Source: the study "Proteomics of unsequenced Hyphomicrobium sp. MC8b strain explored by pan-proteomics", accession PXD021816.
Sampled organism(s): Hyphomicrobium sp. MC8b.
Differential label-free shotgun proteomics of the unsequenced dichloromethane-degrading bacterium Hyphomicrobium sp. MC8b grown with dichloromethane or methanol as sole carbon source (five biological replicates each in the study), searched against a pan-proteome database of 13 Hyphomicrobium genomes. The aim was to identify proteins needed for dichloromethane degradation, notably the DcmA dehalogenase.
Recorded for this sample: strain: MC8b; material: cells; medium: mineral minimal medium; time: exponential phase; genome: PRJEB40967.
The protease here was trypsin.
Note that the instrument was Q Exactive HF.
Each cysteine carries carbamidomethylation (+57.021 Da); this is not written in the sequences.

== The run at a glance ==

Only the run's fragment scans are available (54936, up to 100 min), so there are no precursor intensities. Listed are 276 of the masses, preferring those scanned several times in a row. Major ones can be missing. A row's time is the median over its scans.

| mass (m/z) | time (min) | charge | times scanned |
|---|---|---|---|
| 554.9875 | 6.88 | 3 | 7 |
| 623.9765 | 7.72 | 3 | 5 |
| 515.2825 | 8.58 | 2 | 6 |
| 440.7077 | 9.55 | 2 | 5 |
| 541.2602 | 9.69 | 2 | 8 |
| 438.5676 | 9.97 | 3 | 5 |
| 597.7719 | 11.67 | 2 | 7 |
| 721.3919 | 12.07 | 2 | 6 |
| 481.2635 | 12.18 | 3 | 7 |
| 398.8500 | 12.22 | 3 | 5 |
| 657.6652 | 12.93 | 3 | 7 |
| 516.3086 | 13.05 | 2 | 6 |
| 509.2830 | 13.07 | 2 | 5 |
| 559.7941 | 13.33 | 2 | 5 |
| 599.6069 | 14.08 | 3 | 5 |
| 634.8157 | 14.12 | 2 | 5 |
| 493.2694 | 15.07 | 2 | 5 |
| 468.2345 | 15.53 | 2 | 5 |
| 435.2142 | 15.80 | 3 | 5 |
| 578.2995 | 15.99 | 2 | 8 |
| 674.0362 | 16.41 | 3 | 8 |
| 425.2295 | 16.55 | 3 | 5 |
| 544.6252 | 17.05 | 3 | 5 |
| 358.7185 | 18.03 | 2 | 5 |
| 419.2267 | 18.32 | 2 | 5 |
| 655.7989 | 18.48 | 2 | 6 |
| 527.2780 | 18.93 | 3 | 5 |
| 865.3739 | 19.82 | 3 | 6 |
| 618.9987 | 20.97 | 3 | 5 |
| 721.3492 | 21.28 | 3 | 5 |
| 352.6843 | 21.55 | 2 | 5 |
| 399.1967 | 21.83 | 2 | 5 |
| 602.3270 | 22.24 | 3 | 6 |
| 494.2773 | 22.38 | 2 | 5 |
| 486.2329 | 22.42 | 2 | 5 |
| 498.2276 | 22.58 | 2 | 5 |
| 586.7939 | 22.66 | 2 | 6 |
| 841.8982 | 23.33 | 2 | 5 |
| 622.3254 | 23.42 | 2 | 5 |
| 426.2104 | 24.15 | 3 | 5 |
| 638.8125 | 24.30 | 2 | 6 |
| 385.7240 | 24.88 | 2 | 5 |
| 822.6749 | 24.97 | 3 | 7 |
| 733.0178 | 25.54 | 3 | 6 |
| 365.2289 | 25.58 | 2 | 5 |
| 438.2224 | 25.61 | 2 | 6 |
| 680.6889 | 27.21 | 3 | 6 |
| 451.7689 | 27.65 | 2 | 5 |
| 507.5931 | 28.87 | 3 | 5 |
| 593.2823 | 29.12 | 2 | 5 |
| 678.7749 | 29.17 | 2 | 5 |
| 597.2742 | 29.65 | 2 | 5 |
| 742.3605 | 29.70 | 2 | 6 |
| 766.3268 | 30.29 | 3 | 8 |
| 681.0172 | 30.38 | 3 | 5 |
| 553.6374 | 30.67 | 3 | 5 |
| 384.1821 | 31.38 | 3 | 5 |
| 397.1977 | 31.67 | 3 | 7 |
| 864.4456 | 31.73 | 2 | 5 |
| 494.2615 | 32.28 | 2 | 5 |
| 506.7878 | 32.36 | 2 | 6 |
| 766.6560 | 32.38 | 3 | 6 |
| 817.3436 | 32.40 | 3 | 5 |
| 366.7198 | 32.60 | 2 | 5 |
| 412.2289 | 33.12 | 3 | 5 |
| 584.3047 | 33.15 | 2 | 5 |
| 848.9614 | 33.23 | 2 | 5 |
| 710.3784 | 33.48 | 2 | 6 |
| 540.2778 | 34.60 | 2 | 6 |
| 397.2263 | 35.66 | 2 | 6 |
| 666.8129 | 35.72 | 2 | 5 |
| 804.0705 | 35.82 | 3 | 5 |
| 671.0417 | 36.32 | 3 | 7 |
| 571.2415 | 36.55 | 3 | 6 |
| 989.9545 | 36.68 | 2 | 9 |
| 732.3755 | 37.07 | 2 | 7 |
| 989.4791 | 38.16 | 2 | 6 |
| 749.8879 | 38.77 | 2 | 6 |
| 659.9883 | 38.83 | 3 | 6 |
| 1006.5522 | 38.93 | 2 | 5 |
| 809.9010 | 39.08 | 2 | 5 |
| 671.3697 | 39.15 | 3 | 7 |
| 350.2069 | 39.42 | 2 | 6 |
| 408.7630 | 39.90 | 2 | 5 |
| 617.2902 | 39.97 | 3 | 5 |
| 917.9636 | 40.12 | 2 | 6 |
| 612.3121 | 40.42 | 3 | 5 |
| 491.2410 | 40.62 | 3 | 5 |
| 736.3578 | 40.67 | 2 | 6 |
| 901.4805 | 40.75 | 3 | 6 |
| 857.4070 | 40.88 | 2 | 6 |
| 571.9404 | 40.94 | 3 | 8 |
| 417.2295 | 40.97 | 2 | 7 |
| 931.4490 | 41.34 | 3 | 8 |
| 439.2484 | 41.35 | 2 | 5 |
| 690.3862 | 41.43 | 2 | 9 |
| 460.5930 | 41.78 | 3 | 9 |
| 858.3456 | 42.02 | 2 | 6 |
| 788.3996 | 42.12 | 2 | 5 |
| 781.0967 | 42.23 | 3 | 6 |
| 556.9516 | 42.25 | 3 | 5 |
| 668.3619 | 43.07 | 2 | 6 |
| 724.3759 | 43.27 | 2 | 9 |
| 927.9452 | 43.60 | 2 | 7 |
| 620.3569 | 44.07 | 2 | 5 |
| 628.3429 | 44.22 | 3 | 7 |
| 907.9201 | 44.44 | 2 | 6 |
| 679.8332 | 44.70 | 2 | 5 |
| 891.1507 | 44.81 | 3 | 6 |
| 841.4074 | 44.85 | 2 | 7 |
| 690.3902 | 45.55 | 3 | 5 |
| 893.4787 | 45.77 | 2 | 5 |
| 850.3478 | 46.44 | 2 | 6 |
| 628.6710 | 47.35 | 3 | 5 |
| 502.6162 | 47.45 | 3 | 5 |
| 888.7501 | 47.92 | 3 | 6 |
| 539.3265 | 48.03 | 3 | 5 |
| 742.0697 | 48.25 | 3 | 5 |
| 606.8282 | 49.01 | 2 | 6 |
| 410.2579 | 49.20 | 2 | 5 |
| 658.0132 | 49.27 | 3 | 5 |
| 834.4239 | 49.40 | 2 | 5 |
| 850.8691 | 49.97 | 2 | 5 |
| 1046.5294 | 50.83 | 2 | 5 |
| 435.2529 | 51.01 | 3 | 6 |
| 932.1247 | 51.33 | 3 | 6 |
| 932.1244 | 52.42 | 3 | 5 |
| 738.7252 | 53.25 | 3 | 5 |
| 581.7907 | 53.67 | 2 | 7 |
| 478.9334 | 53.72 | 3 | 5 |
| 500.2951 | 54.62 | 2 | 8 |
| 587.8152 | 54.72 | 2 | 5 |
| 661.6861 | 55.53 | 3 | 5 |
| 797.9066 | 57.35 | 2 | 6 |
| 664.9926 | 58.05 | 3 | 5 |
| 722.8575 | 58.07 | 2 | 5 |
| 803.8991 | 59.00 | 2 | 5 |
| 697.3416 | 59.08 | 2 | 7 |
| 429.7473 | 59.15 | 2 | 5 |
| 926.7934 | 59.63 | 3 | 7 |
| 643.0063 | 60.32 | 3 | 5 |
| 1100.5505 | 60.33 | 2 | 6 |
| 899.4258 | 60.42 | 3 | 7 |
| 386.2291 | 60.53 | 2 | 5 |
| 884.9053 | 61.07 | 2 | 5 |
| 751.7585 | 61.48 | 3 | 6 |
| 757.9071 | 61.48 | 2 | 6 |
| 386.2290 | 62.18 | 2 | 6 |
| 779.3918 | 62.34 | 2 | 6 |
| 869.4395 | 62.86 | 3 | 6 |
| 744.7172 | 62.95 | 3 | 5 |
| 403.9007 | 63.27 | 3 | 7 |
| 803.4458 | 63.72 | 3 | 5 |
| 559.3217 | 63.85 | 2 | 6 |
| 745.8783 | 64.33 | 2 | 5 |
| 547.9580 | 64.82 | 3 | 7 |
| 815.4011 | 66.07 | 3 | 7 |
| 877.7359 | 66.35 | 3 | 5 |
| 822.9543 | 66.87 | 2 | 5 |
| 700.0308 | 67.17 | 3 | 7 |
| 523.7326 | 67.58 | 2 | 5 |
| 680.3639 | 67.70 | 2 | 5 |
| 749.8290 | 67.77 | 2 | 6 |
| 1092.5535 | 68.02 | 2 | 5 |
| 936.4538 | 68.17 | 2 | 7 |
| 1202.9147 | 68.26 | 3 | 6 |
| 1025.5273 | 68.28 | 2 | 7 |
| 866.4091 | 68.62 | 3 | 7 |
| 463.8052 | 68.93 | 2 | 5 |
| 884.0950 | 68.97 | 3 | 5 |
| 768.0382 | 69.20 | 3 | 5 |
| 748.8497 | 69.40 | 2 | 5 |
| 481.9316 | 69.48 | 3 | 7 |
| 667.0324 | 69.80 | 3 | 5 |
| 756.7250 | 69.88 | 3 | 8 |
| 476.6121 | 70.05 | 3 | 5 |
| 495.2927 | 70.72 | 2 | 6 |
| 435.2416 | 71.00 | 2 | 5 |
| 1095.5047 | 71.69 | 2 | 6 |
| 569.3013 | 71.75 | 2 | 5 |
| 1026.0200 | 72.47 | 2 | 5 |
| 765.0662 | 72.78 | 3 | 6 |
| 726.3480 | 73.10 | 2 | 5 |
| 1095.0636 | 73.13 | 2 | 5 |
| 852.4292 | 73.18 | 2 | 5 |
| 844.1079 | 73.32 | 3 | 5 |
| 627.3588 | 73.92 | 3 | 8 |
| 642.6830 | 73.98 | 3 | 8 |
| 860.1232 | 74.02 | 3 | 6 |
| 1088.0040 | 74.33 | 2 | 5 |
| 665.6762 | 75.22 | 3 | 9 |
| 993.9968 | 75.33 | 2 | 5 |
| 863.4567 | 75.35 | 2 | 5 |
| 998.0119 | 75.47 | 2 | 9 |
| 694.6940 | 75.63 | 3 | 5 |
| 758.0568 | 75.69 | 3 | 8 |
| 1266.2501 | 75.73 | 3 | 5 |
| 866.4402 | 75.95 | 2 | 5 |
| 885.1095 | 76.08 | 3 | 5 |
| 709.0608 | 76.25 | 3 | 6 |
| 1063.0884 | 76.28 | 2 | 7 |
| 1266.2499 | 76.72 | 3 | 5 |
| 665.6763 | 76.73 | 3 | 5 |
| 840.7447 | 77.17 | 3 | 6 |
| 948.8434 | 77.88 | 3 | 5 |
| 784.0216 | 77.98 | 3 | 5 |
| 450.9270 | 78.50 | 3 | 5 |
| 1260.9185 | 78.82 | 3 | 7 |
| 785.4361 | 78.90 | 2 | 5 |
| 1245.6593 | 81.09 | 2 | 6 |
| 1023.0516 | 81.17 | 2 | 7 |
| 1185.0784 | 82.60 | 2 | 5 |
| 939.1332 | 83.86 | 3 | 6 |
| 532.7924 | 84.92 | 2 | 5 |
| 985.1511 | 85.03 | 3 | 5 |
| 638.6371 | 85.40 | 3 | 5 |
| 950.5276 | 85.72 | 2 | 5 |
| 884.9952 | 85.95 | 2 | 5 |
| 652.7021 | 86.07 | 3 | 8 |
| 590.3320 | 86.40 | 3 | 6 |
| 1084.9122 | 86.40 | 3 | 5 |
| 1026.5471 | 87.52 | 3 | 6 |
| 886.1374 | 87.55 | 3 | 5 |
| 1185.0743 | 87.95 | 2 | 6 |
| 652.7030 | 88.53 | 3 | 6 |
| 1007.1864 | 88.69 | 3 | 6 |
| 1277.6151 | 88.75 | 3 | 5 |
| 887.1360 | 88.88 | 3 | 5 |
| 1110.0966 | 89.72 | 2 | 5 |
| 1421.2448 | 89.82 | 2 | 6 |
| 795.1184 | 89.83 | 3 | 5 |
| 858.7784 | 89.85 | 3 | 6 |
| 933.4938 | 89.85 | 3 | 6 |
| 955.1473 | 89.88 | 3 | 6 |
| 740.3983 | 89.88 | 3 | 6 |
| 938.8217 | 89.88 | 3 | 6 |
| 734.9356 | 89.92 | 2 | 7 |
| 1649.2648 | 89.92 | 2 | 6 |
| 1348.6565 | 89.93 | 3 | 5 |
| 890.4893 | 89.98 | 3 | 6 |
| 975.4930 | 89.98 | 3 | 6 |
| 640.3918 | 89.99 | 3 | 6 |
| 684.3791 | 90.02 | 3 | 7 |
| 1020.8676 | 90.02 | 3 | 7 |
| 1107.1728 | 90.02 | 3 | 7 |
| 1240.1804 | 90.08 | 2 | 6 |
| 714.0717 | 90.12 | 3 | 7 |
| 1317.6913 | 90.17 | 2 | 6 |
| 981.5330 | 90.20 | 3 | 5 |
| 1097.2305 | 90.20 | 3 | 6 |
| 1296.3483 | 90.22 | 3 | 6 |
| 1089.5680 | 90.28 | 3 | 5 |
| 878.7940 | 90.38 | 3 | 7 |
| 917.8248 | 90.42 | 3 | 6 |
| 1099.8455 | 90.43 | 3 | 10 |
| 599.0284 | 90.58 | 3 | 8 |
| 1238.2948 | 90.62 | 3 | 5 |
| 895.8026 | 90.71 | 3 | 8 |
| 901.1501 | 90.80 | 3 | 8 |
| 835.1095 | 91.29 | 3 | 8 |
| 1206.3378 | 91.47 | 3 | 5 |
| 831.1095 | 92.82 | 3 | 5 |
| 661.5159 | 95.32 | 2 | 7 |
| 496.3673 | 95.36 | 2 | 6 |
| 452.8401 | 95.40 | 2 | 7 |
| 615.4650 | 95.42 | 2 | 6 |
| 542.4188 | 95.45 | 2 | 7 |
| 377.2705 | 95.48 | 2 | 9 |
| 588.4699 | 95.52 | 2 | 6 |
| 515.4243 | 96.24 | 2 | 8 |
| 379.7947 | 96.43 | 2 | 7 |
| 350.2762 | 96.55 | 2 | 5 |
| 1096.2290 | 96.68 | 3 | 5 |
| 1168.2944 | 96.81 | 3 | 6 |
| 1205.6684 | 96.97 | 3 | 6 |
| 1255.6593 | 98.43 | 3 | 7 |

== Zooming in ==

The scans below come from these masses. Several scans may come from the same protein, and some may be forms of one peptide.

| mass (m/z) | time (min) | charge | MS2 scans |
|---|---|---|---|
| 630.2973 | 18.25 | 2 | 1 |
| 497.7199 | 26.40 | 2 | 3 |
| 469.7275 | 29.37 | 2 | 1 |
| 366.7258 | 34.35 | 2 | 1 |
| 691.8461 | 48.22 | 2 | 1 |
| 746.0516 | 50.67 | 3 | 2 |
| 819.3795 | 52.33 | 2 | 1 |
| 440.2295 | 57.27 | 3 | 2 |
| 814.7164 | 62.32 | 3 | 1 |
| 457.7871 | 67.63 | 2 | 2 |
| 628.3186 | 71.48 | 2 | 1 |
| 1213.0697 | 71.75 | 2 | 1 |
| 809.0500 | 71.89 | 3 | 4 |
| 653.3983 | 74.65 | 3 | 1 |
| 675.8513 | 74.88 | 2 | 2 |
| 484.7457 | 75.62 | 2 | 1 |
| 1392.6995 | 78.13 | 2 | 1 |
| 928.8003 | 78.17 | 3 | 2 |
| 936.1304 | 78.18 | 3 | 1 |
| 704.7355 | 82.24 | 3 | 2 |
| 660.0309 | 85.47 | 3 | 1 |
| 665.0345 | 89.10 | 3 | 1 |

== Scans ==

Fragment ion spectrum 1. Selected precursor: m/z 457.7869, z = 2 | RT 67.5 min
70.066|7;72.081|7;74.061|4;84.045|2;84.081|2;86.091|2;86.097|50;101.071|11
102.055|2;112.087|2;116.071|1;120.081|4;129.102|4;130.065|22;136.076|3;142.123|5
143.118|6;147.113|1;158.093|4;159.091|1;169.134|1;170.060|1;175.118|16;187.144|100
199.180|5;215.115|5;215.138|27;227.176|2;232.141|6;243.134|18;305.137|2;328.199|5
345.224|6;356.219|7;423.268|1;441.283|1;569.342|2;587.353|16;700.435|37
Fragment matches:
- y1 +R, 175.118
- y2 +G, 232.141
- y3 +I, 345.224
- y5 +EI, 587.353
- y6 +L, 700.435
- b2 +TI, 215.138
- y1-NH3, 158.093
- y2-NH3, 215.115
- y3-NH3, 328.199
- y4-NH3, 441.283
- y5-H2O, 569.342
- a1, 74.061
- a2, 187.144
- int IL-CO, 199.180
- int IL, 227.176
- int LE, 243.134
- int ILE, 356.219
- Imm-E-H2O, 84.045
- Imm-L/I, 86.097
- Imm-E, 102.055
- Imm-R-NH3, 112.087
First choice: TILEIIGR [0.99]

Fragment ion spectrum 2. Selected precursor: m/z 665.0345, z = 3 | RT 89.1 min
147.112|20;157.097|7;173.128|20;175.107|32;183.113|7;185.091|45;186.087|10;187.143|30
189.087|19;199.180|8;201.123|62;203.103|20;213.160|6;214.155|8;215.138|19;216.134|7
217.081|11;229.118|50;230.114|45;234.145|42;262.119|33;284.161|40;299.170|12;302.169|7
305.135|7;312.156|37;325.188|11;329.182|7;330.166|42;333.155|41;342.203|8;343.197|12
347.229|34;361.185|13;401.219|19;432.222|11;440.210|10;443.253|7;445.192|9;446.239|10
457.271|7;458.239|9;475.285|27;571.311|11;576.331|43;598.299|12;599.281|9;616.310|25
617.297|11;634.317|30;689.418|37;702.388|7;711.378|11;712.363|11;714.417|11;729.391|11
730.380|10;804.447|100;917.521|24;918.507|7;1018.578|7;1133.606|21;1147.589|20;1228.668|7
Fragment matches:
- y1 +K, 147.112
- y2 +S, 234.145
- y3 +L, 347.229
- y4 +Q, 475.285
- y5 +T, 576.331
- y6 +L, 689.418
- y7 +D, 804.447
- y8 +I, 917.521
- y9 +T, 1018.578
- y10 +D, 1133.606
- b2 +TT, 203.103
- b3 +V, 302.169
- b6 +FNA, 634.317
- y2-H2O, 216.134
- y4-H2O, 457.271
- y11-H2O, 1228.668
- b2-H2O, 185.091
- b3-H2O, 284.161
- b6-H2O, 616.310
- b6-NH3, 617.297
- b7-H2O, 729.391
- b7-NH3, 730.380
- a2, 175.107
- int TV-CO, 173.128
- int TV-H2O, 183.113
- int NA, 186.087
- int TI-CO, 187.143
- int DT-CO, 189.087
- int TV, 201.123
- int TI, 215.138
- int DT, 217.081
- int ID, 229.118
- int TQ, 230.114
- int FN, 262.119
- int NAL, 299.170
- int IDT-H2O, 312.156
- int LTQ-H2O, 325.188
- int QLS, 329.182
- int IDT, 330.166
- int FNA, 333.155
- int LID, 342.203
- int LTQ, 343.197
- int VFN, 361.185
- int VFNA, 432.222
- int DTID, 445.192
- int FNAL, 446.239
First choice: TTVFNALIDTIDLTQLSK [0.99]

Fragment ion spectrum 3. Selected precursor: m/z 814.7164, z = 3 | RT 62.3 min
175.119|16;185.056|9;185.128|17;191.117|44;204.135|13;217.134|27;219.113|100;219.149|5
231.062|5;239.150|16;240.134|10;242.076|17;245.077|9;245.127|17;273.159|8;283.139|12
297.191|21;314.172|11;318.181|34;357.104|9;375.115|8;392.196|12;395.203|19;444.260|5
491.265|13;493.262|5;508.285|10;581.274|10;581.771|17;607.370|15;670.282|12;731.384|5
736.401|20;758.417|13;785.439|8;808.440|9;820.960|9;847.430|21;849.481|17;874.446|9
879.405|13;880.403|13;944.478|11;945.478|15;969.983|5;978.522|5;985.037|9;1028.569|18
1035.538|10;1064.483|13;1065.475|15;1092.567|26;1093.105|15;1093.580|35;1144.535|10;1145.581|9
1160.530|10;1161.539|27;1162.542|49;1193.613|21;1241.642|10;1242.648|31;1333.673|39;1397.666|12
Fragment matches:
- y1 +R, 175.119
- y3 +GY, 395.203
- y4 +L, 508.285
- y6 +EV, 736.401
- y7 +I, 849.481
- y8 +E, 978.522
- y9 +G, 1035.538
- y10 +G, 1092.567
- y11 +T, 1193.613
- y13 +GM[Oxidation], 1397.666
- y4-NH3, 491.265
- y13-CH4SO, 1333.673
- b3-H2O, 242.076
- y10 13C, 1093.580
First choice: GSDKDPFPAEGM[Oxidation]TGGEIEVLGYR picked at isotope +1 [0.95]

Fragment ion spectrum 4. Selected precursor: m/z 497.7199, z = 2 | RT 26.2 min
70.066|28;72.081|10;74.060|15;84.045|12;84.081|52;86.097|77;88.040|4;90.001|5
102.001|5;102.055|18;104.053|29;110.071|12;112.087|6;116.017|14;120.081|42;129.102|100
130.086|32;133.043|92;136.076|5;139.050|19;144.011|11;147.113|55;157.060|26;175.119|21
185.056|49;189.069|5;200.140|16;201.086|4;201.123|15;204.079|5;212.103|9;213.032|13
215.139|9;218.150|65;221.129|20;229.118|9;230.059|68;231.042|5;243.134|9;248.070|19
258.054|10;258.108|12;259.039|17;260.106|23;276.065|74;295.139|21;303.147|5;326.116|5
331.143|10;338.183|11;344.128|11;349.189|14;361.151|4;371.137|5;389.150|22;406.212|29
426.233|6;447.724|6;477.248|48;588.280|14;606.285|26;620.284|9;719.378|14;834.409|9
Fragment matches:
- y1 +K, 147.113
- y2 +A, 218.150
- y3 +M, 349.189
- y4 +G, 406.212
- y5 +A, 477.248
- y6 +E, 606.285
- y7 +L, 719.378
- y8 +D, 834.409
- b2 +CD, 276.065
- b3 +L, 389.150
- y1-H2O, 129.102
- y1-NH3, 130.086
- y2-H2O, 200.140
- y2-NH3, 201.123
- y6-H2O, 588.280
- y6-NH3²⁺, 295.139
- b2-H2O, 258.054
- b3-H2O, 371.137
- a1, 133.043
- a2, 248.070
- a3, 361.151
- int GM, 189.069
- int EA, 201.086
- int LE-CO, 215.139
- int DL, 229.118
- int LE, 243.134
- int EAG, 258.108
- int AGM, 260.106
- int AGMA, 331.143
- Imm-E-H2O, 84.045
- Imm-K-NH3, 84.081
- Imm-L/I, 86.097
- Imm-D, 88.040
- Imm-E, 102.055
- Imm-M, 104.053
First choice: CDLEAGMAK [0.99]

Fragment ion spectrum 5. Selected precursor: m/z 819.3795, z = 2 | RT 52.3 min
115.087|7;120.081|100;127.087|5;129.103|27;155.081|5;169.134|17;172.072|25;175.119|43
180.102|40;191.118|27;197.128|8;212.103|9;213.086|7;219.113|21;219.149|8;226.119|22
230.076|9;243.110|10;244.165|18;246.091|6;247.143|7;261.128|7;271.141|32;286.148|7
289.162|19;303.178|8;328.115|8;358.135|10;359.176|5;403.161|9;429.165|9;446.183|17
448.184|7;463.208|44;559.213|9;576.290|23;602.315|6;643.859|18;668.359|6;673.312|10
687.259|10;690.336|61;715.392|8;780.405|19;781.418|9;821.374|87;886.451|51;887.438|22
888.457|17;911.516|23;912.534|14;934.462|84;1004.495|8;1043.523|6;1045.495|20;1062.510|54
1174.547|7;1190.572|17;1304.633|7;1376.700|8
Fragment matches:
- y1 +R, 175.119
- y2 +Q, 303.178
- y3 +C, 463.208
- y4 +I, 576.290
- y5 +N, 690.336
- y6 +M, 821.374
- y7 +L, 934.462
- y8 +Q, 1062.510
- y9 +Q, 1190.572
- y10 +N, 1304.633
- b2 +FA, 219.113
- b4 +DN, 448.184
- y2-NH3, 286.148
- y3-NH3, 446.183
- y5-NH3, 673.312
- y8-NH3, 1045.495
- b5-NH3, 559.213
- a2, 191.118
- int DN, 230.076
- int NQ, 243.110
- int MN, 246.091
- int DNQ, 358.135
- int LMN, 359.176
- Imm-F, 120.081
First choice: FADNQQLMNICQR [0.99]

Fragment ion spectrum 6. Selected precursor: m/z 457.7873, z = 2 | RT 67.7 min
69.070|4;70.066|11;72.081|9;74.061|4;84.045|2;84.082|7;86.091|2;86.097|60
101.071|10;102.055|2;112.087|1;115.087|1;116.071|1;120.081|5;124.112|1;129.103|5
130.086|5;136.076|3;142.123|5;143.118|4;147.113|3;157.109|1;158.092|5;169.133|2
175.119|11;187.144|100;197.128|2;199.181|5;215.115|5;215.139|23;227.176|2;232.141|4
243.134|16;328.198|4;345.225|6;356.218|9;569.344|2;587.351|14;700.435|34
The same precursor as scan 1 and at about the same time. The peaks in common include that scan's b2, y1, y2, y3, y5 and y6.
Fragment matches:
- y1 +R, 175.119
- y2 +G, 232.141
- y3 +I, 345.225
- y5 +EI, 587.351
- y6 +L, 700.435
- b2 +TI, 215.139
- y1-H2O, 157.109
- y1-NH3, 158.092
- y2-NH3, 215.115
- y3-NH3, 328.198
- y5-H2O, 569.344
- b2-H2O, 197.128
- a1, 74.061
- a2, 187.144
- int IL-CO, 199.181
- int IL, 227.176
- int LE, 243.134
- int ILE, 356.218
- Imm-E-H2O, 84.045
- Imm-L/I, 86.097
- Imm-E, 102.055
- Imm-R-NH3, 112.087
First choice: TILEIIGR [0.99]

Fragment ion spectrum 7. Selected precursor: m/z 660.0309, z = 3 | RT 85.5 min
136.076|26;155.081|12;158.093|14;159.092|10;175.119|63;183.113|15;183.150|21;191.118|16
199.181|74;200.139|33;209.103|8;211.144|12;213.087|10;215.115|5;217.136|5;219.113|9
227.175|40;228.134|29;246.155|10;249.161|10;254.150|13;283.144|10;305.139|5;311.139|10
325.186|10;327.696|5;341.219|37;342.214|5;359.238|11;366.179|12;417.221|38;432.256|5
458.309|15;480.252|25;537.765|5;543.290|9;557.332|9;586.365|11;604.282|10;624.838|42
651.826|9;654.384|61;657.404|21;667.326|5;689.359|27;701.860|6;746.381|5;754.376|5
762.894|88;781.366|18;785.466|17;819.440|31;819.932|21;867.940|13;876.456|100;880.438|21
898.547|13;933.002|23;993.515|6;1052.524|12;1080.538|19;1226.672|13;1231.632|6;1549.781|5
Fragment matches:
- y1 +R, 175.119
- y2 +A, 246.155
- y3 +I, 359.238
- y4 +V, 458.309
- y5 +Q, 586.365
- y6 +A, 657.404
- y7 +Q, 785.466
- y8 +I, 898.547
- y12, 1226.672
- y13²⁺ +E[Cation:Na], 689.359
- y14²⁺ +F, 762.894
- y15²⁺ +I, 819.440
- y16²⁺ +N, 876.456
- y17²⁺ +L, 933.002
- b2 +IL, 227.175
- b3 +N, 341.219
- b10, 1080.538
- y1-NH3, 158.093
- y3-NH3, 342.214
- y14-NH3²⁺, 754.376
- y16-NH3²⁺, 867.940
- a2, 199.181
- int LN-CO, 200.139
- int LN, 228.134
First choice: ILNIFEGAAEIQAQVIAR with a sodium ion in place of a proton (+21.982 Da); the site is not settled [0.90]

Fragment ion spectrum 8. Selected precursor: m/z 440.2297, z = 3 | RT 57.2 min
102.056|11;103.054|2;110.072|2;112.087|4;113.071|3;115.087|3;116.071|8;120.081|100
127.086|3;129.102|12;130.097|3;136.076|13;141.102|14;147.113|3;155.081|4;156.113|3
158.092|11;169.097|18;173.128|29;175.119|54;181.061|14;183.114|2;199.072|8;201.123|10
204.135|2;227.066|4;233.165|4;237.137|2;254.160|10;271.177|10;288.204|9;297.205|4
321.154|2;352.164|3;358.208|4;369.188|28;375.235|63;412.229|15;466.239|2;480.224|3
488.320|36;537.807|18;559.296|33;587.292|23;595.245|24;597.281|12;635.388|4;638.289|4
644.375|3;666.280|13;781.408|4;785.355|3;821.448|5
Fragment matches:
- y1 +R, 175.119
- y2 +L, 288.204
- y3 +S, 375.235
- y4 +I, 488.320
- y5 +F, 635.388
- y7 +DA, 821.448
- y9²⁺ +PR, 537.807
- y1-NH3, 158.092
- y2-NH3, 271.177
- y3-NH3, 358.208
- b2-H2O, 227.066
- b4-H2O, 480.224
- b5-H2O, 595.245
- b6-H2O, 666.280
- a1, 102.056
- int IS-CO, 173.128
- int IS-H2O, 183.114
- int IS, 201.123
- int PR, 254.160
- int DPR, 369.188
- int PRDAF, 587.292
- Imm-R-NH3, 112.087
- Imm-F, 120.081
First choice: EDPRDAFISLR [0.99]

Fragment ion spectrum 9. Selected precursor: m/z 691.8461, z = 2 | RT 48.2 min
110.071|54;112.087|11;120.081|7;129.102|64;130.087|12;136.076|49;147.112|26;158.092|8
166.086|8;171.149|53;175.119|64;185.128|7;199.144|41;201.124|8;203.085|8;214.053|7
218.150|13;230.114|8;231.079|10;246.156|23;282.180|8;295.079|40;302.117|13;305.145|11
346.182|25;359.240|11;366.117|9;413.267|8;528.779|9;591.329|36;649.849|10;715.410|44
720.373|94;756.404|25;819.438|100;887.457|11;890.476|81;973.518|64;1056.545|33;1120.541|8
Fragment matches:
- y1 +R, 175.119
- y2 +A, 246.156
- y3 +I, 359.240
- y5 +TM, 591.329
- y6 +E, 720.373
- y7 +V, 819.438
- y8 +A, 890.476
- b2 +VV, 199.144
- b3 +M[Oxidation], 346.182
- y1-NH3, 158.092
- y9-CH4SO, 973.518
- b3-CH4SO, 282.180
- a2, 171.149
- int IA, 185.128
- int M[Oxidation]M[Oxidation], 295.079
- int M[Oxidation]M[Oxidation]A, 366.117
- Imm-R-NH3, 112.087
First choice: VVM[Oxidation]M[Oxidation]AVETMIAR [0.99]

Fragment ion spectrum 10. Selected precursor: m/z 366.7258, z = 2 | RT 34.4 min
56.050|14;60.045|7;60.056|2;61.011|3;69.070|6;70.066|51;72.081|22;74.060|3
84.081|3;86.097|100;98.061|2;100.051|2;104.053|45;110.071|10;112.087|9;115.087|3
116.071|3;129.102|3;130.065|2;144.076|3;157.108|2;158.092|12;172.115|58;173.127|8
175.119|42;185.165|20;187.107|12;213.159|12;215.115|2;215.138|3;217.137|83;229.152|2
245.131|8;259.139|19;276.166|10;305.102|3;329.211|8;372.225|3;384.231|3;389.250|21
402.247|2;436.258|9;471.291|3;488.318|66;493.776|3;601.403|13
Fragment matches: no ion series assigned
First choice: not identified

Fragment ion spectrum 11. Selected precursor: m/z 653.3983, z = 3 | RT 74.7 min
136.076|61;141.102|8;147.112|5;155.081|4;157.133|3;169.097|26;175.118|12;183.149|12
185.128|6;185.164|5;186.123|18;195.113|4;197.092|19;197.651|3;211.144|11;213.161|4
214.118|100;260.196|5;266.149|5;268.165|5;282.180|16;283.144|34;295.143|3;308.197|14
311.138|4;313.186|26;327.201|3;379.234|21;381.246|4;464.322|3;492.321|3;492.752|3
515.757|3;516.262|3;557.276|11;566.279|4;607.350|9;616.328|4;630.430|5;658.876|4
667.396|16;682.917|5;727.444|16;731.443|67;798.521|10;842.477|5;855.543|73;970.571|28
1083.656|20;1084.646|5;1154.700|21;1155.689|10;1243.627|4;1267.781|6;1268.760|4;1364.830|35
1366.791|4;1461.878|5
Fragment matches:
- y1 +K, 147.112
- y5, 630.430
- y7 +PA, 798.521
- y8 +G, 855.543
- y9 +D, 970.571
- y10 +I, 1083.656
- y11 +A, 1154.700
- y12 +L, 1267.781
- y13 +P, 1364.830
- y13²⁺, 682.917
- y14 +P, 1461.878
- y14²⁺, 731.443
- b2 +VN, 214.118
- b3 +V, 313.186
- b2-NH3, 197.092
- a2, 186.123
- int AP-CO, 141.102
- int GP, 155.081
- int IA-CO, 157.133
- int AP, 169.097
- int PL-CO, 183.149
- int IA, 185.128
- int VI-CO, 185.164
- int PP, 195.113
- int PL, 211.144
- int VI, 213.161
- int APP, 266.149
- int IAP, 282.180
- int PPL, 308.197
- int NVI, 327.201
- int IAPP, 379.234
- int PPLAI, 492.321
- int PPLAID, 607.350
First choice: VNVIAPPLAIDGPALTIRK [0.99]

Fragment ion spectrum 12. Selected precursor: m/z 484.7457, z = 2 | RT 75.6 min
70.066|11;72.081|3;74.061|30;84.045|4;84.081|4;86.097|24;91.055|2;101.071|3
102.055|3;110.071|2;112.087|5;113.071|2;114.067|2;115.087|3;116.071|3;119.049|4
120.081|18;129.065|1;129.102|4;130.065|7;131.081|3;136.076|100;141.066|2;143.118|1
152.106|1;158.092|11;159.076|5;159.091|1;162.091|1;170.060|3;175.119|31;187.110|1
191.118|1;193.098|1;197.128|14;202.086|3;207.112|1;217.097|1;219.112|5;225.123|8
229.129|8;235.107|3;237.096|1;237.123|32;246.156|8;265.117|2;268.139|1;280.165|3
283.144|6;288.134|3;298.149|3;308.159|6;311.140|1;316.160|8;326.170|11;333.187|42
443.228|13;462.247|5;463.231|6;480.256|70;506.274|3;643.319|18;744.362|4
Fragment matches:
- y1 +R, 175.119
- y2 +A, 246.156
- y3 +S, 333.187
- y4 +F, 480.256
- y5 +Y, 643.319
- y6 +T, 744.362
- b2 +[Gln->pyro-Glu]-QL, 225.123
- b3 +T, 326.170
- y1-NH3, 158.092
- y2-NH3, 229.129
- y3-NH3, 316.160
- y4-H2O, 462.247
- y4-NH3, 463.231
- b2-H2O, 207.112
- b3-H2O, 308.159
- a1, 84.045
- a2, 197.128
- int SA-CO, 131.081
- int SA-H2O, 141.066
- int SA, 159.076
- int FS-H2O, 217.097
- int FS, 235.107
- int TY-CO, 237.123
- int TY, 265.117
- int YF-CO, 283.144
- int YF, 311.140
- Imm-T, 74.061
- Imm-L/I, 86.097
- Imm-Q, 101.071
- Imm-R-NH3, 112.087
- Imm-F, 120.081
- Imm-Y, 136.076
First choice: [Gln->pyro-Glu]-QLTYFSAR [0.99]

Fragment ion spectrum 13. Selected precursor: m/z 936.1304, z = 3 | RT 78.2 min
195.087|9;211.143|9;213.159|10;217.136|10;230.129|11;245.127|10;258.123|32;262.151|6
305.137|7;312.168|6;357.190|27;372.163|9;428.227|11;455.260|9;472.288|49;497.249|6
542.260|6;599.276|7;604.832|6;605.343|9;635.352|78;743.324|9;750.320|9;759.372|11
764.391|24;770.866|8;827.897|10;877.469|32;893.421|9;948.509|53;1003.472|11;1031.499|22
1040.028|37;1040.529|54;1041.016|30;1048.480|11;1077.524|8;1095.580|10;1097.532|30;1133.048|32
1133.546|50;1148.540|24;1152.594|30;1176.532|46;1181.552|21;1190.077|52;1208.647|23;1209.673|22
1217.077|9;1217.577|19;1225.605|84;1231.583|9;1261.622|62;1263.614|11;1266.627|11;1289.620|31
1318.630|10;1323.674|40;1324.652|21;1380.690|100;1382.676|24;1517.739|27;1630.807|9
Fragment matches:
- y2 +SR, 262.151
- y4 +PI, 472.288
- y5 +Y, 635.352
- y6 +E, 764.391
- y7 +L, 877.469
- y8 +A, 948.509
- y9 +F, 1095.580
- y10 +G, 1152.594
- y11 +N, 1266.627
- y12 +G, 1323.674
- y13 +G, 1380.690
- y14 +H, 1517.739
- y14²⁺, 759.372
- y15 +I, 1630.807
- y20²⁺, 1097.532
- y21²⁺ +A, 1133.048
- y22²⁺ +N, 1190.077
- y23²⁺ +A, 1225.605
- y24²⁺ +W, 1318.630
- b3 +VAW, 357.190
- b4 +A, 428.227
- b7 +NAD[Cation:Na], 750.320
- b10 +NAL, 1048.480
- b11 +Q, 1176.532
- b12 +I, 1289.620
- b15²⁺ +HGG, 770.866
- b16²⁺ +N, 827.897
- y2-NH3, 245.127
- y4-NH3, 455.260
- y22-NH3²⁺, 1181.552
- y23-NH3²⁺, 1217.077
- b21-H2O²⁺, 1077.524
- a11, 1148.540
- a12, 1261.622
- int HG, 195.087
- int PI, 211.143
- int AW-CO, 230.129
- int AW, 258.123
- int WAN, 372.163
- y21²⁺ 13C, 1133.546
- y23-NH3²⁺ 13C, 1217.577
First choice: VAWANADNALQIHGGNGFALEYPISR with a sodium ion in place of a proton (+21.982 Da); the site is not settled [0.90]

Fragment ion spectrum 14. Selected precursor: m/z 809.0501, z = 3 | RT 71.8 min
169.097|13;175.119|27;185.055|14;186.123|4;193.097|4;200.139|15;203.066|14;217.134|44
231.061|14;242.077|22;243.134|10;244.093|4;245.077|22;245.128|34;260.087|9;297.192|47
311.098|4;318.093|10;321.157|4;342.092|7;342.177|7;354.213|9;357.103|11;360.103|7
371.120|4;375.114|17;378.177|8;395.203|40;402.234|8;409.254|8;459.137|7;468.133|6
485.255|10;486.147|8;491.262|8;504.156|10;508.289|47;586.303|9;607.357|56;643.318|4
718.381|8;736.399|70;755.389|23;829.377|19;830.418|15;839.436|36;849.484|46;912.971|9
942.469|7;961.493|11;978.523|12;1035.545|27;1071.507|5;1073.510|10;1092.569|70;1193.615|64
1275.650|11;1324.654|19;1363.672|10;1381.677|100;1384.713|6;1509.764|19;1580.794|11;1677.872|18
Fragment matches:
- y1 +R, 175.119
- y3 +GY, 395.203
- y4 +L, 508.289
- y5 +V, 607.357
- y6 +E, 736.399
- y7 +I, 849.484
- y8 +E, 978.523
- y9 +G, 1035.545
- y10 +G, 1092.569
- y11 +T, 1193.615
- y12 +M, 1324.654
- y13 +G, 1381.677
- b3 +GSD, 260.087
- y2-NH3, 321.157
- y3-NH3, 378.177
- y4-NH3, 491.262
- y6-H2O, 718.381
- y8-NH3, 961.493
- y13-H2O, 1363.672
- b3-H2O, 242.077
- int PA, 169.097
- int SD-H2O, 185.055
- int SD, 203.066
- int PF-CO, 217.134
- int EI, 243.134
- int GGE, 244.093
- int PF, 245.128
First choice: GSDKDPFPAEGMTGGEIEVLGYR [0.98]

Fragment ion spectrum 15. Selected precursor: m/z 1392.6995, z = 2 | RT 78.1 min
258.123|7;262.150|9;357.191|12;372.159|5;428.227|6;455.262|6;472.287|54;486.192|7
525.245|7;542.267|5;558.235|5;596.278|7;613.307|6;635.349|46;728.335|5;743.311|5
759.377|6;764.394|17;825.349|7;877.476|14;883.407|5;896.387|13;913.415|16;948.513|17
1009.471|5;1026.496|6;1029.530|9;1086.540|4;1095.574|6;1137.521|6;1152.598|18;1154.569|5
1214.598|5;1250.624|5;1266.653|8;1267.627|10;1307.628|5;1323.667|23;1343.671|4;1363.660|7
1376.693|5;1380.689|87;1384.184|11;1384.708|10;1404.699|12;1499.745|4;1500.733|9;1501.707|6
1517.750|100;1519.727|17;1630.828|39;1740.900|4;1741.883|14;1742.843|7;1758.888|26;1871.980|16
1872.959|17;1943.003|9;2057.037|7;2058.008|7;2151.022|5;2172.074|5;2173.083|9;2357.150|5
Compared with scan 13, this peptide measures about 21.98 Da lighter. The peaks in common include scan 13's y9, y10, y11, y12, y13, y14, y14²⁺ and y15. Moved by the same mass, divided by the ion's charge: that scan's b7 to 728.335, b10 to 1026.496, b11 to 1154.569, b12 to 1267.627, y20²⁺ to 1086.540.
Fragment matches:
- y2 +SR, 262.150
- y4 +PI, 472.287
- y5 +Y, 635.349
- y6 +E, 764.394
- y7 +L, 877.476
- y8 +A, 948.513
- y9 +F, 1095.574
- y10 +G, 1152.598
- y11 +N, 1266.653
- y12 +G, 1323.667
- y13 +G, 1380.689
- y14 +H, 1517.750
- y14²⁺, 759.377
- y15 +I, 1630.828
- y16 +Q, 1758.888
- y17 +L, 1871.980
- y18 +A, 1943.003
- y19 +N, 2057.037
- y20 +D, 2172.074
- y20²⁺, 1086.540
- y22 +NA, 2357.150
- y23²⁺ +A, 1214.598
- y24²⁺ +W, 1307.628
- b3 +VAW, 357.191
- b4 +A, 428.227
- b5 +N, 542.267
- b6 +A, 613.307
- b7 +D, 728.335
- b9 +NA, 913.415
- b10 +L, 1026.496
- b11 +Q, 1154.569
- b12 +I, 1267.627
- b13 +H, 1404.699
- y4-NH3, 455.262
- y13-NH3, 1363.660
- y14-H2O, 1499.745
- b5-NH3, 525.245
- b6-NH3, 596.278
- b8-NH3, 825.349
- b9-NH3, 896.387
- b10-NH3, 1009.471
- b11-NH3, 1137.521
- b12-NH3, 1250.624
- b15-H2O, 1500.733
- b15-NH3, 1501.707
- a13, 1376.693
- precursor-NH3²⁺, 1384.184
- int AW, 258.123
- y20 13C, 2173.083
First choice: VAWANADNALQIHGGNGFALEYPISR [0.99]

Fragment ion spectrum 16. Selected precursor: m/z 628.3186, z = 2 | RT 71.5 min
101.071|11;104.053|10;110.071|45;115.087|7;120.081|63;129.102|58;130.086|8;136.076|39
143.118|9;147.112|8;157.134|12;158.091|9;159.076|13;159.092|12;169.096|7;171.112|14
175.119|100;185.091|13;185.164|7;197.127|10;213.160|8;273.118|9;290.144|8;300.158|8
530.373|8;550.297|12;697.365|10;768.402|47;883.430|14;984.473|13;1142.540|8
Fragment matches:
- y1 +R, 175.119
- y2 +D, 290.144
- y4 +FL, 550.297
- y5 +F, 697.365
- y6 +A, 768.402
- y7 +D, 883.430
- y8 +T, 984.473
- y10 +GT, 1142.540
- b2 +LG, 171.112
- y1-NH3, 158.091
- y2-NH3, 273.118
- a2, 143.118
- int GT, 159.076
- Imm-F, 120.081
First choice: LGTTDAFFLDR [0.99]

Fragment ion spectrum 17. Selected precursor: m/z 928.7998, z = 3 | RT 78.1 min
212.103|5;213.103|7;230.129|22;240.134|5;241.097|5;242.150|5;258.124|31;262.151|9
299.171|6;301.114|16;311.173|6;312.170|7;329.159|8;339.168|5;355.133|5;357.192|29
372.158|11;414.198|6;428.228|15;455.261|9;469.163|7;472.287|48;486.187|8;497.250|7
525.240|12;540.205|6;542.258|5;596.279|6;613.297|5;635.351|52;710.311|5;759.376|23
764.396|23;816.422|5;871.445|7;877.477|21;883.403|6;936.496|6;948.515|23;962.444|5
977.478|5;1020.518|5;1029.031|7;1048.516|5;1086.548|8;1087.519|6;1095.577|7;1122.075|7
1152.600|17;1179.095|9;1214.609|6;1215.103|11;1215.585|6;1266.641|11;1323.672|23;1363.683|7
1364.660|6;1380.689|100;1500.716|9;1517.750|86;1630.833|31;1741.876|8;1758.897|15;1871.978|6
The same neutral mass as scan 15, at another charge and at about the same time. The peaks in common include that scan's y13, y14, y14²⁺, y15, y16, y17, y20²⁺ and y23²⁺.
Fragment matches:
- y2 +SR, 262.151
- y4 +PI, 472.287
- y5 +Y, 635.351
- y6 +E, 764.396
- y7 +L, 877.477
- y8 +A, 948.515
- y9 +F, 1095.577
- y10 +G, 1152.600
- y11 +N, 1266.641
- y12 +G, 1323.672
- y13 +G, 1380.689
- y14 +H, 1517.750
- y14²⁺, 759.376
- y15 +I, 1630.833
- y16 +Q, 1758.897
- y17 +L, 1871.978
- y17²⁺, 936.496
- y19²⁺ +NA, 1029.031
- y20²⁺ +D, 1086.548
- y21²⁺ +A, 1122.075
- y22²⁺ +N, 1179.095
- y23²⁺ +A, 1214.609
- b3 +VAW, 357.192
- b4 +A, 428.228
- y4-NH3, 455.261
- y16-NH3, 1741.876
- y16-NH3²⁺, 871.445
- y19-NH3²⁺, 1020.518
- b5-NH3, 525.240
- b6-NH3, 596.279
- b15-H2O, 1500.716
- int AW-CO, 230.129
- int LQ, 242.150
- int AW, 258.124
- int NAL, 299.171
- int NAD, 301.114
- int AWA, 329.159
- int DNAL, 414.198
- y23²⁺ 13C, 1215.103
First choice: VAWANADNALQIHGGNGFALEYPISR [0.99]

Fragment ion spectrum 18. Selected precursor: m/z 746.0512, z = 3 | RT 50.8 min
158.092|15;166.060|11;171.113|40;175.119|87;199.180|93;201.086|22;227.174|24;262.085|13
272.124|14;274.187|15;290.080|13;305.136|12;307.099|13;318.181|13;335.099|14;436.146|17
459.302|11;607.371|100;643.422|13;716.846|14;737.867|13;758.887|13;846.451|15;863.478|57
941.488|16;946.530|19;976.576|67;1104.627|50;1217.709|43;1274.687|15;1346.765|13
Fragment matches:
- y1 +R, 175.119
- y2 +V, 274.187
- y5 +PHV, 607.371
- y7 +QQ, 863.478
- y8 +L, 976.576
- y9 +Q, 1104.627
- y10 +L, 1217.709
- y11 +E, 1346.765
- b2 +II, 227.174
- y1-NH3, 158.092
- y7-NH3, 846.451
- a2, 199.180
- int AE, 201.086
- int TC, 262.085
- int CE, 290.080
First choice: IITCEDSAELQLQQPHVVR [0.99]

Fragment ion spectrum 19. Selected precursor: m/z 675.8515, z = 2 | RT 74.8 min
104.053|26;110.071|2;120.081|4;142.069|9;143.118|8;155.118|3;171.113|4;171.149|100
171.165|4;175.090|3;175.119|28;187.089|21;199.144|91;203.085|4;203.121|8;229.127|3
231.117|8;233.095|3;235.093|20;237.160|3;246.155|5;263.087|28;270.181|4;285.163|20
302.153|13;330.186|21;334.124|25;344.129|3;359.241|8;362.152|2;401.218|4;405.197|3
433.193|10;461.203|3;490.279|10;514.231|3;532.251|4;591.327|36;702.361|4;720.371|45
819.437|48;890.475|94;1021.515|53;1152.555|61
Compared with scan 9, the neutral mass is about 31.99 Da lighter. Recurring here: that scan's b2, y1, y2, y3, y5, y6, y7 and y8.
Fragment matches:
- y1 +R, 175.119
- y2 +A, 246.155
- y3 +I, 359.241
- y4 +M, 490.279
- y5 +T, 591.327
- y6 +E, 720.371
- y7 +V, 819.437
- y8 +A, 890.475
- y9 +M, 1021.515
- y10 +M, 1152.555
- b2 +VV, 199.144
- b3 +M, 330.186
- y2-NH3, 229.127
- y6-H2O, 702.361
- y7-H2O²⁺, 401.218
- a2, 171.149
- int AV-CO, 143.118
- int AV, 171.113
- int MA-CO, 175.090
- int MA, 203.085
- int VM-CO, 203.121
- int VM, 231.117
- int TM, 233.095
- int MM-CO, 235.093
- int MM, 263.087
- int MAV, 302.153
- int MMA, 334.124
- int VMMA, 433.193
- int VETM, 461.203
- Imm-M, 104.053
First choice: VVMMAVETMIAR [0.99]

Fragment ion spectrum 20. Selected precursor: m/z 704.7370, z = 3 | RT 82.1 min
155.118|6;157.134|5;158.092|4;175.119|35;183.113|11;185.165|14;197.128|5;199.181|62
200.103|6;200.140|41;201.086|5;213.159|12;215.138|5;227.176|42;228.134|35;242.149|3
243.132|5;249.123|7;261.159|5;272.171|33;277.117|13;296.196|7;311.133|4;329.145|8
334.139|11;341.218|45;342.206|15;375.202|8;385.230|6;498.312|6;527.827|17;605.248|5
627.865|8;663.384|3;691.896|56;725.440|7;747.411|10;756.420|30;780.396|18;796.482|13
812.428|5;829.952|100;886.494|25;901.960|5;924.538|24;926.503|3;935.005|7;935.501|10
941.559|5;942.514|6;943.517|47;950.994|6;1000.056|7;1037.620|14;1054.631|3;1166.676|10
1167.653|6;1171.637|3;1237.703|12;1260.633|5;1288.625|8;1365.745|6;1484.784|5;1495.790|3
Compared with scan 7, the neutral mass is about 134.12 Da heavier. The peaks in common include scan 7's b2, b3 and y1. Moved by the same mass, divided by the ion's charge: scan 7's y13²⁺ to 756.420 (y14²⁺ here), y14²⁺ to 829.952 (y15²⁺ here), y15²⁺ to 886.494 (y16²⁺ here), y16²⁺ to 943.517 (y17²⁺ here), y17²⁺ to 1000.056 (y18²⁺ here).
Fragment matches:
- y1 +R, 175.119
- y8, 941.559
- y9²⁺ +I, 527.827
- y11²⁺ +AE, 627.865
- y12²⁺ +A, 663.384
- y13²⁺ +G, 691.896
- y14²⁺ +E, 756.420
- y15²⁺ +F, 829.952
- y16²⁺ +I, 886.494
- y17²⁺ +N, 943.517
- y18²⁺ +L, 1000.056
- b2 +IL, 227.176
- b3 +N, 341.218
- b11, 1171.637
- y1-NH3, 158.092
- y3-NH3, 385.230
- y4-NH3, 498.312
- y6-NH3, 725.440
- y7-NH3, 796.482
- y8-NH3, 924.538
- y9-NH3, 1037.620
- y11-NH3, 1237.703
- y14-H2O²⁺, 747.411
- y17-NH3²⁺, 935.005
- a2, 199.181
- int VI-CO, 185.165
- int QA, 200.103
- int LN-CO, 200.140
- int AE, 201.086
- int VI, 213.159
- int EI-CO, 215.138
- int LN, 228.134
- int IQ, 242.149
- int EI, 243.132
- int FE-CO, 249.123
- int IF, 261.159
- int FE, 277.117
- int EGAA, 329.145
- int FEG, 334.139
- int NIF, 375.202
- y17-NH3²⁺ 13C, 935.501
First choice: ILNIFEGAAEIQAQVIARR [0.99]

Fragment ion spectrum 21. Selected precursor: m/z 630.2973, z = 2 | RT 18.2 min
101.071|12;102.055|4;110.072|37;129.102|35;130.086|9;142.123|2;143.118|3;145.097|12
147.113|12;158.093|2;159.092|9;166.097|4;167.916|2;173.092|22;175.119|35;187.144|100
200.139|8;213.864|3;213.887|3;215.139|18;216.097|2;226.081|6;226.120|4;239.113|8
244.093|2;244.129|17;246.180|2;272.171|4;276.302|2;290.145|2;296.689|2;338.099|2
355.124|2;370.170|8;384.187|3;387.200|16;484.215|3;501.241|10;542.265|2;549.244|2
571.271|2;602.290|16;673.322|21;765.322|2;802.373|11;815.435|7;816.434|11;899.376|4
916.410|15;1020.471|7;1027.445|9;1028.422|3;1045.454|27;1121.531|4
Fragment matches: no ion series assigned
First choice: none found

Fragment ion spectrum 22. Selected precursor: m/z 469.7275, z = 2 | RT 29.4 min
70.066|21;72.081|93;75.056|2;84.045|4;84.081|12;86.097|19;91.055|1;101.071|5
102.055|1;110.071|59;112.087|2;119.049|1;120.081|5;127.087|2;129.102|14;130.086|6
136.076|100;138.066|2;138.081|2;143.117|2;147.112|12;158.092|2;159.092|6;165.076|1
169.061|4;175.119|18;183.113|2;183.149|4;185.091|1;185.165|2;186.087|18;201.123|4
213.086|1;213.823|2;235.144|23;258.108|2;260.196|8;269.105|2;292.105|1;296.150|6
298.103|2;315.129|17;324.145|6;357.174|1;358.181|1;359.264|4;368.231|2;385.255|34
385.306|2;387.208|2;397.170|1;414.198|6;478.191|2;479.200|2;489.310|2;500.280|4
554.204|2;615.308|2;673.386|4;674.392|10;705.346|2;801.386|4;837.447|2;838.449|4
Fragment matches:
- y1 +R, 175.119
- y3 +PI, 385.255
- y4 +D, 500.280
- y5 +D, 615.308
- y6 +W, 801.386
- b2 +HW, 324.145
- b4 +DD, 554.204
- y1-NH3, 158.092
- y3-NH3, 368.231
- a2, 296.150
- Imm-P, 70.066
- Imm-L/I, 86.097
- Imm-H, 110.071
- Imm-R-NH3, 112.087
- Imm-W, 159.092
First choice: HWDDPIR [0.99]

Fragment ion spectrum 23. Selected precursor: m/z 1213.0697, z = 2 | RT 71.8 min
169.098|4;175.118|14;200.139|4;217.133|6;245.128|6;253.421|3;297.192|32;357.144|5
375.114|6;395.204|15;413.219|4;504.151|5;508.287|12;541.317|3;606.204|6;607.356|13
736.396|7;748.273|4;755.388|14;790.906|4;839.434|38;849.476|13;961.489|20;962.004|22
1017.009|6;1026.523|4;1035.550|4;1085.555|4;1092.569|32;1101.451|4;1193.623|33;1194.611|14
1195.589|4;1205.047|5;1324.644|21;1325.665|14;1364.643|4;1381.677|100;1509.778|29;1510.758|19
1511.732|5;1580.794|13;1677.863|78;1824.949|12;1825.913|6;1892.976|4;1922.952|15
The same neutral mass as scan 14, at another charge and at about the same time. Recurring here: that scan's y5, y6, y7, y9, y10, y11, y12 and y13.
Fragment matches:
- y1 +R, 175.118
- y3 +GY, 395.204
- y4 +L, 508.287
- y5 +V, 607.356
- y6 +E, 736.396
- y7 +I, 849.476
- y9 +GE, 1035.550
- y10 +G, 1092.569
- y11 +T, 1193.623
- y12 +M, 1324.644
- y13 +G, 1381.677
- y17, 1825.913
- y18 +P, 1922.952
- y8-NH3, 961.489
- y13-NH3, 1364.643
- int PA, 169.098
- int PF-CO, 217.133
- int PF, 245.128
- int PFPA, 413.219
First choice: GSDKDPFPAEGMTGGEIEVLGYR [0.98]

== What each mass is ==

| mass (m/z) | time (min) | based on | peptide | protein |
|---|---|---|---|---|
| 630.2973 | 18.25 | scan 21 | unlabelled | - |
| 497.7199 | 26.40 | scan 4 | CDLEAGMAK | Acyl-CoA dehydrogenase domain-containing protein (N0B796) |
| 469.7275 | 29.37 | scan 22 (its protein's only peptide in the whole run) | HWDDPIR | fbp (rests on one peptide) |
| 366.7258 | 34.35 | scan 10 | unlabelled | - |
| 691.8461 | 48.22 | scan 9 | VVM[Oxidation]M[Oxidation]AVETMIAR | Acyl-CoA dehydrogenase domain-containing protein (N0B796) |
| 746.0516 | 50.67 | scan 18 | IITCEDSAELQLQQPHVVR | Pilus assembly protein CpaF (A0A1I7MVH1) |
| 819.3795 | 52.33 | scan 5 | FADNQQLMNICQR | Pilus assembly protein CpaF (A0A1I7MVH1) |
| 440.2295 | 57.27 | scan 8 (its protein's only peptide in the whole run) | EDPRDAFISLR | hemC (rests on one peptide) |
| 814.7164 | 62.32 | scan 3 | GSDKDPFPAEGM[Oxidation]TGGEIEVLGYR picked at isotope +1 | - |
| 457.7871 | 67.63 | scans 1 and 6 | TILEIIGR | Pilus assembly protein CpaF (A0A1I7MVH1) |
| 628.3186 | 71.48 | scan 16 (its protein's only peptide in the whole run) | LGTTDAFFLDR | ATP:glycerol 3-phosphotransferase (A0A1I7NQ62) (rests on one peptide) |
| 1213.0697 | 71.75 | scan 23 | GSDKDPFPAEGMTGGEIEVLGYR | - |
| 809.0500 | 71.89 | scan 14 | GSDKDPFPAEGMTGGEIEVLGYR | - |
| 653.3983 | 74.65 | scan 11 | VNVIAPPLAIDGPALTIRK | Pilus assembly protein CpaF (A0A1I7MVH1) |
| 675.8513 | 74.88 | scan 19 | VVMMAVETMIAR | Acyl-CoA dehydrogenase domain-containing protein (N0B796) |
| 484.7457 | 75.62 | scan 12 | [Gln->pyro-Glu]-QLTYFSAR | Acyl-CoA dehydrogenase domain-containing protein (N0B796) |
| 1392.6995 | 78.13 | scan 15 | VAWANADNALQIHGGNGFALEYPISR | Acyl-CoA dehydrogenase domain-containing protein (N0B796) |
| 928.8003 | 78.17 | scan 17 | VAWANADNALQIHGGNGFALEYPISR | Acyl-CoA dehydrogenase domain-containing protein (N0B796) |
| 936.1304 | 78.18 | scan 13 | VAWANADNALQIHGGNGFALEYPISR with a sodium ion in place of a proton (+21.982 Da) (unlocalised) | Acyl-CoA dehydrogenase domain-containing protein (N0B796) |
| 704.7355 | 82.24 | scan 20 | ILNIFEGAAEIQAQVIARR | Acyl-CoA dehydrogenase domain-containing protein (N0B796) |
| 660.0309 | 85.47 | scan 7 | ILNIFEGAAEIQAQVIAR with a sodium ion in place of a proton (+21.982 Da) (unlocalised) | Acyl-CoA dehydrogenase domain-containing protein (N0B796) |
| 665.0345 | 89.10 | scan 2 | TTVFNALIDTIDLTQLSK | Pilus assembly protein CpaF (A0A1I7MVH1) |

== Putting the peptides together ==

- Scans 1, 2, 5, 6, 11 and 18: 5 peptides of Pilus assembly protein CpaF (SAMN04488557_0455, A0A1I7MVH1, Hyphomicrobium facile). These scans cover residues 69-86, 168-180, 206-224, 247-254 and 286-304 of its 497 residues.
- Scans 4, 7, 9, 12, 13, 15, 17, 19 and 20: 6 peptides of Acyl-CoA dehydrogenase domain-containing protein (HYPDE_23628, N0B796, Hyphomicrobium denitrificans). These scans cover residues 462-481, 489-497, 503-528 and 535-553 of its 559 residues.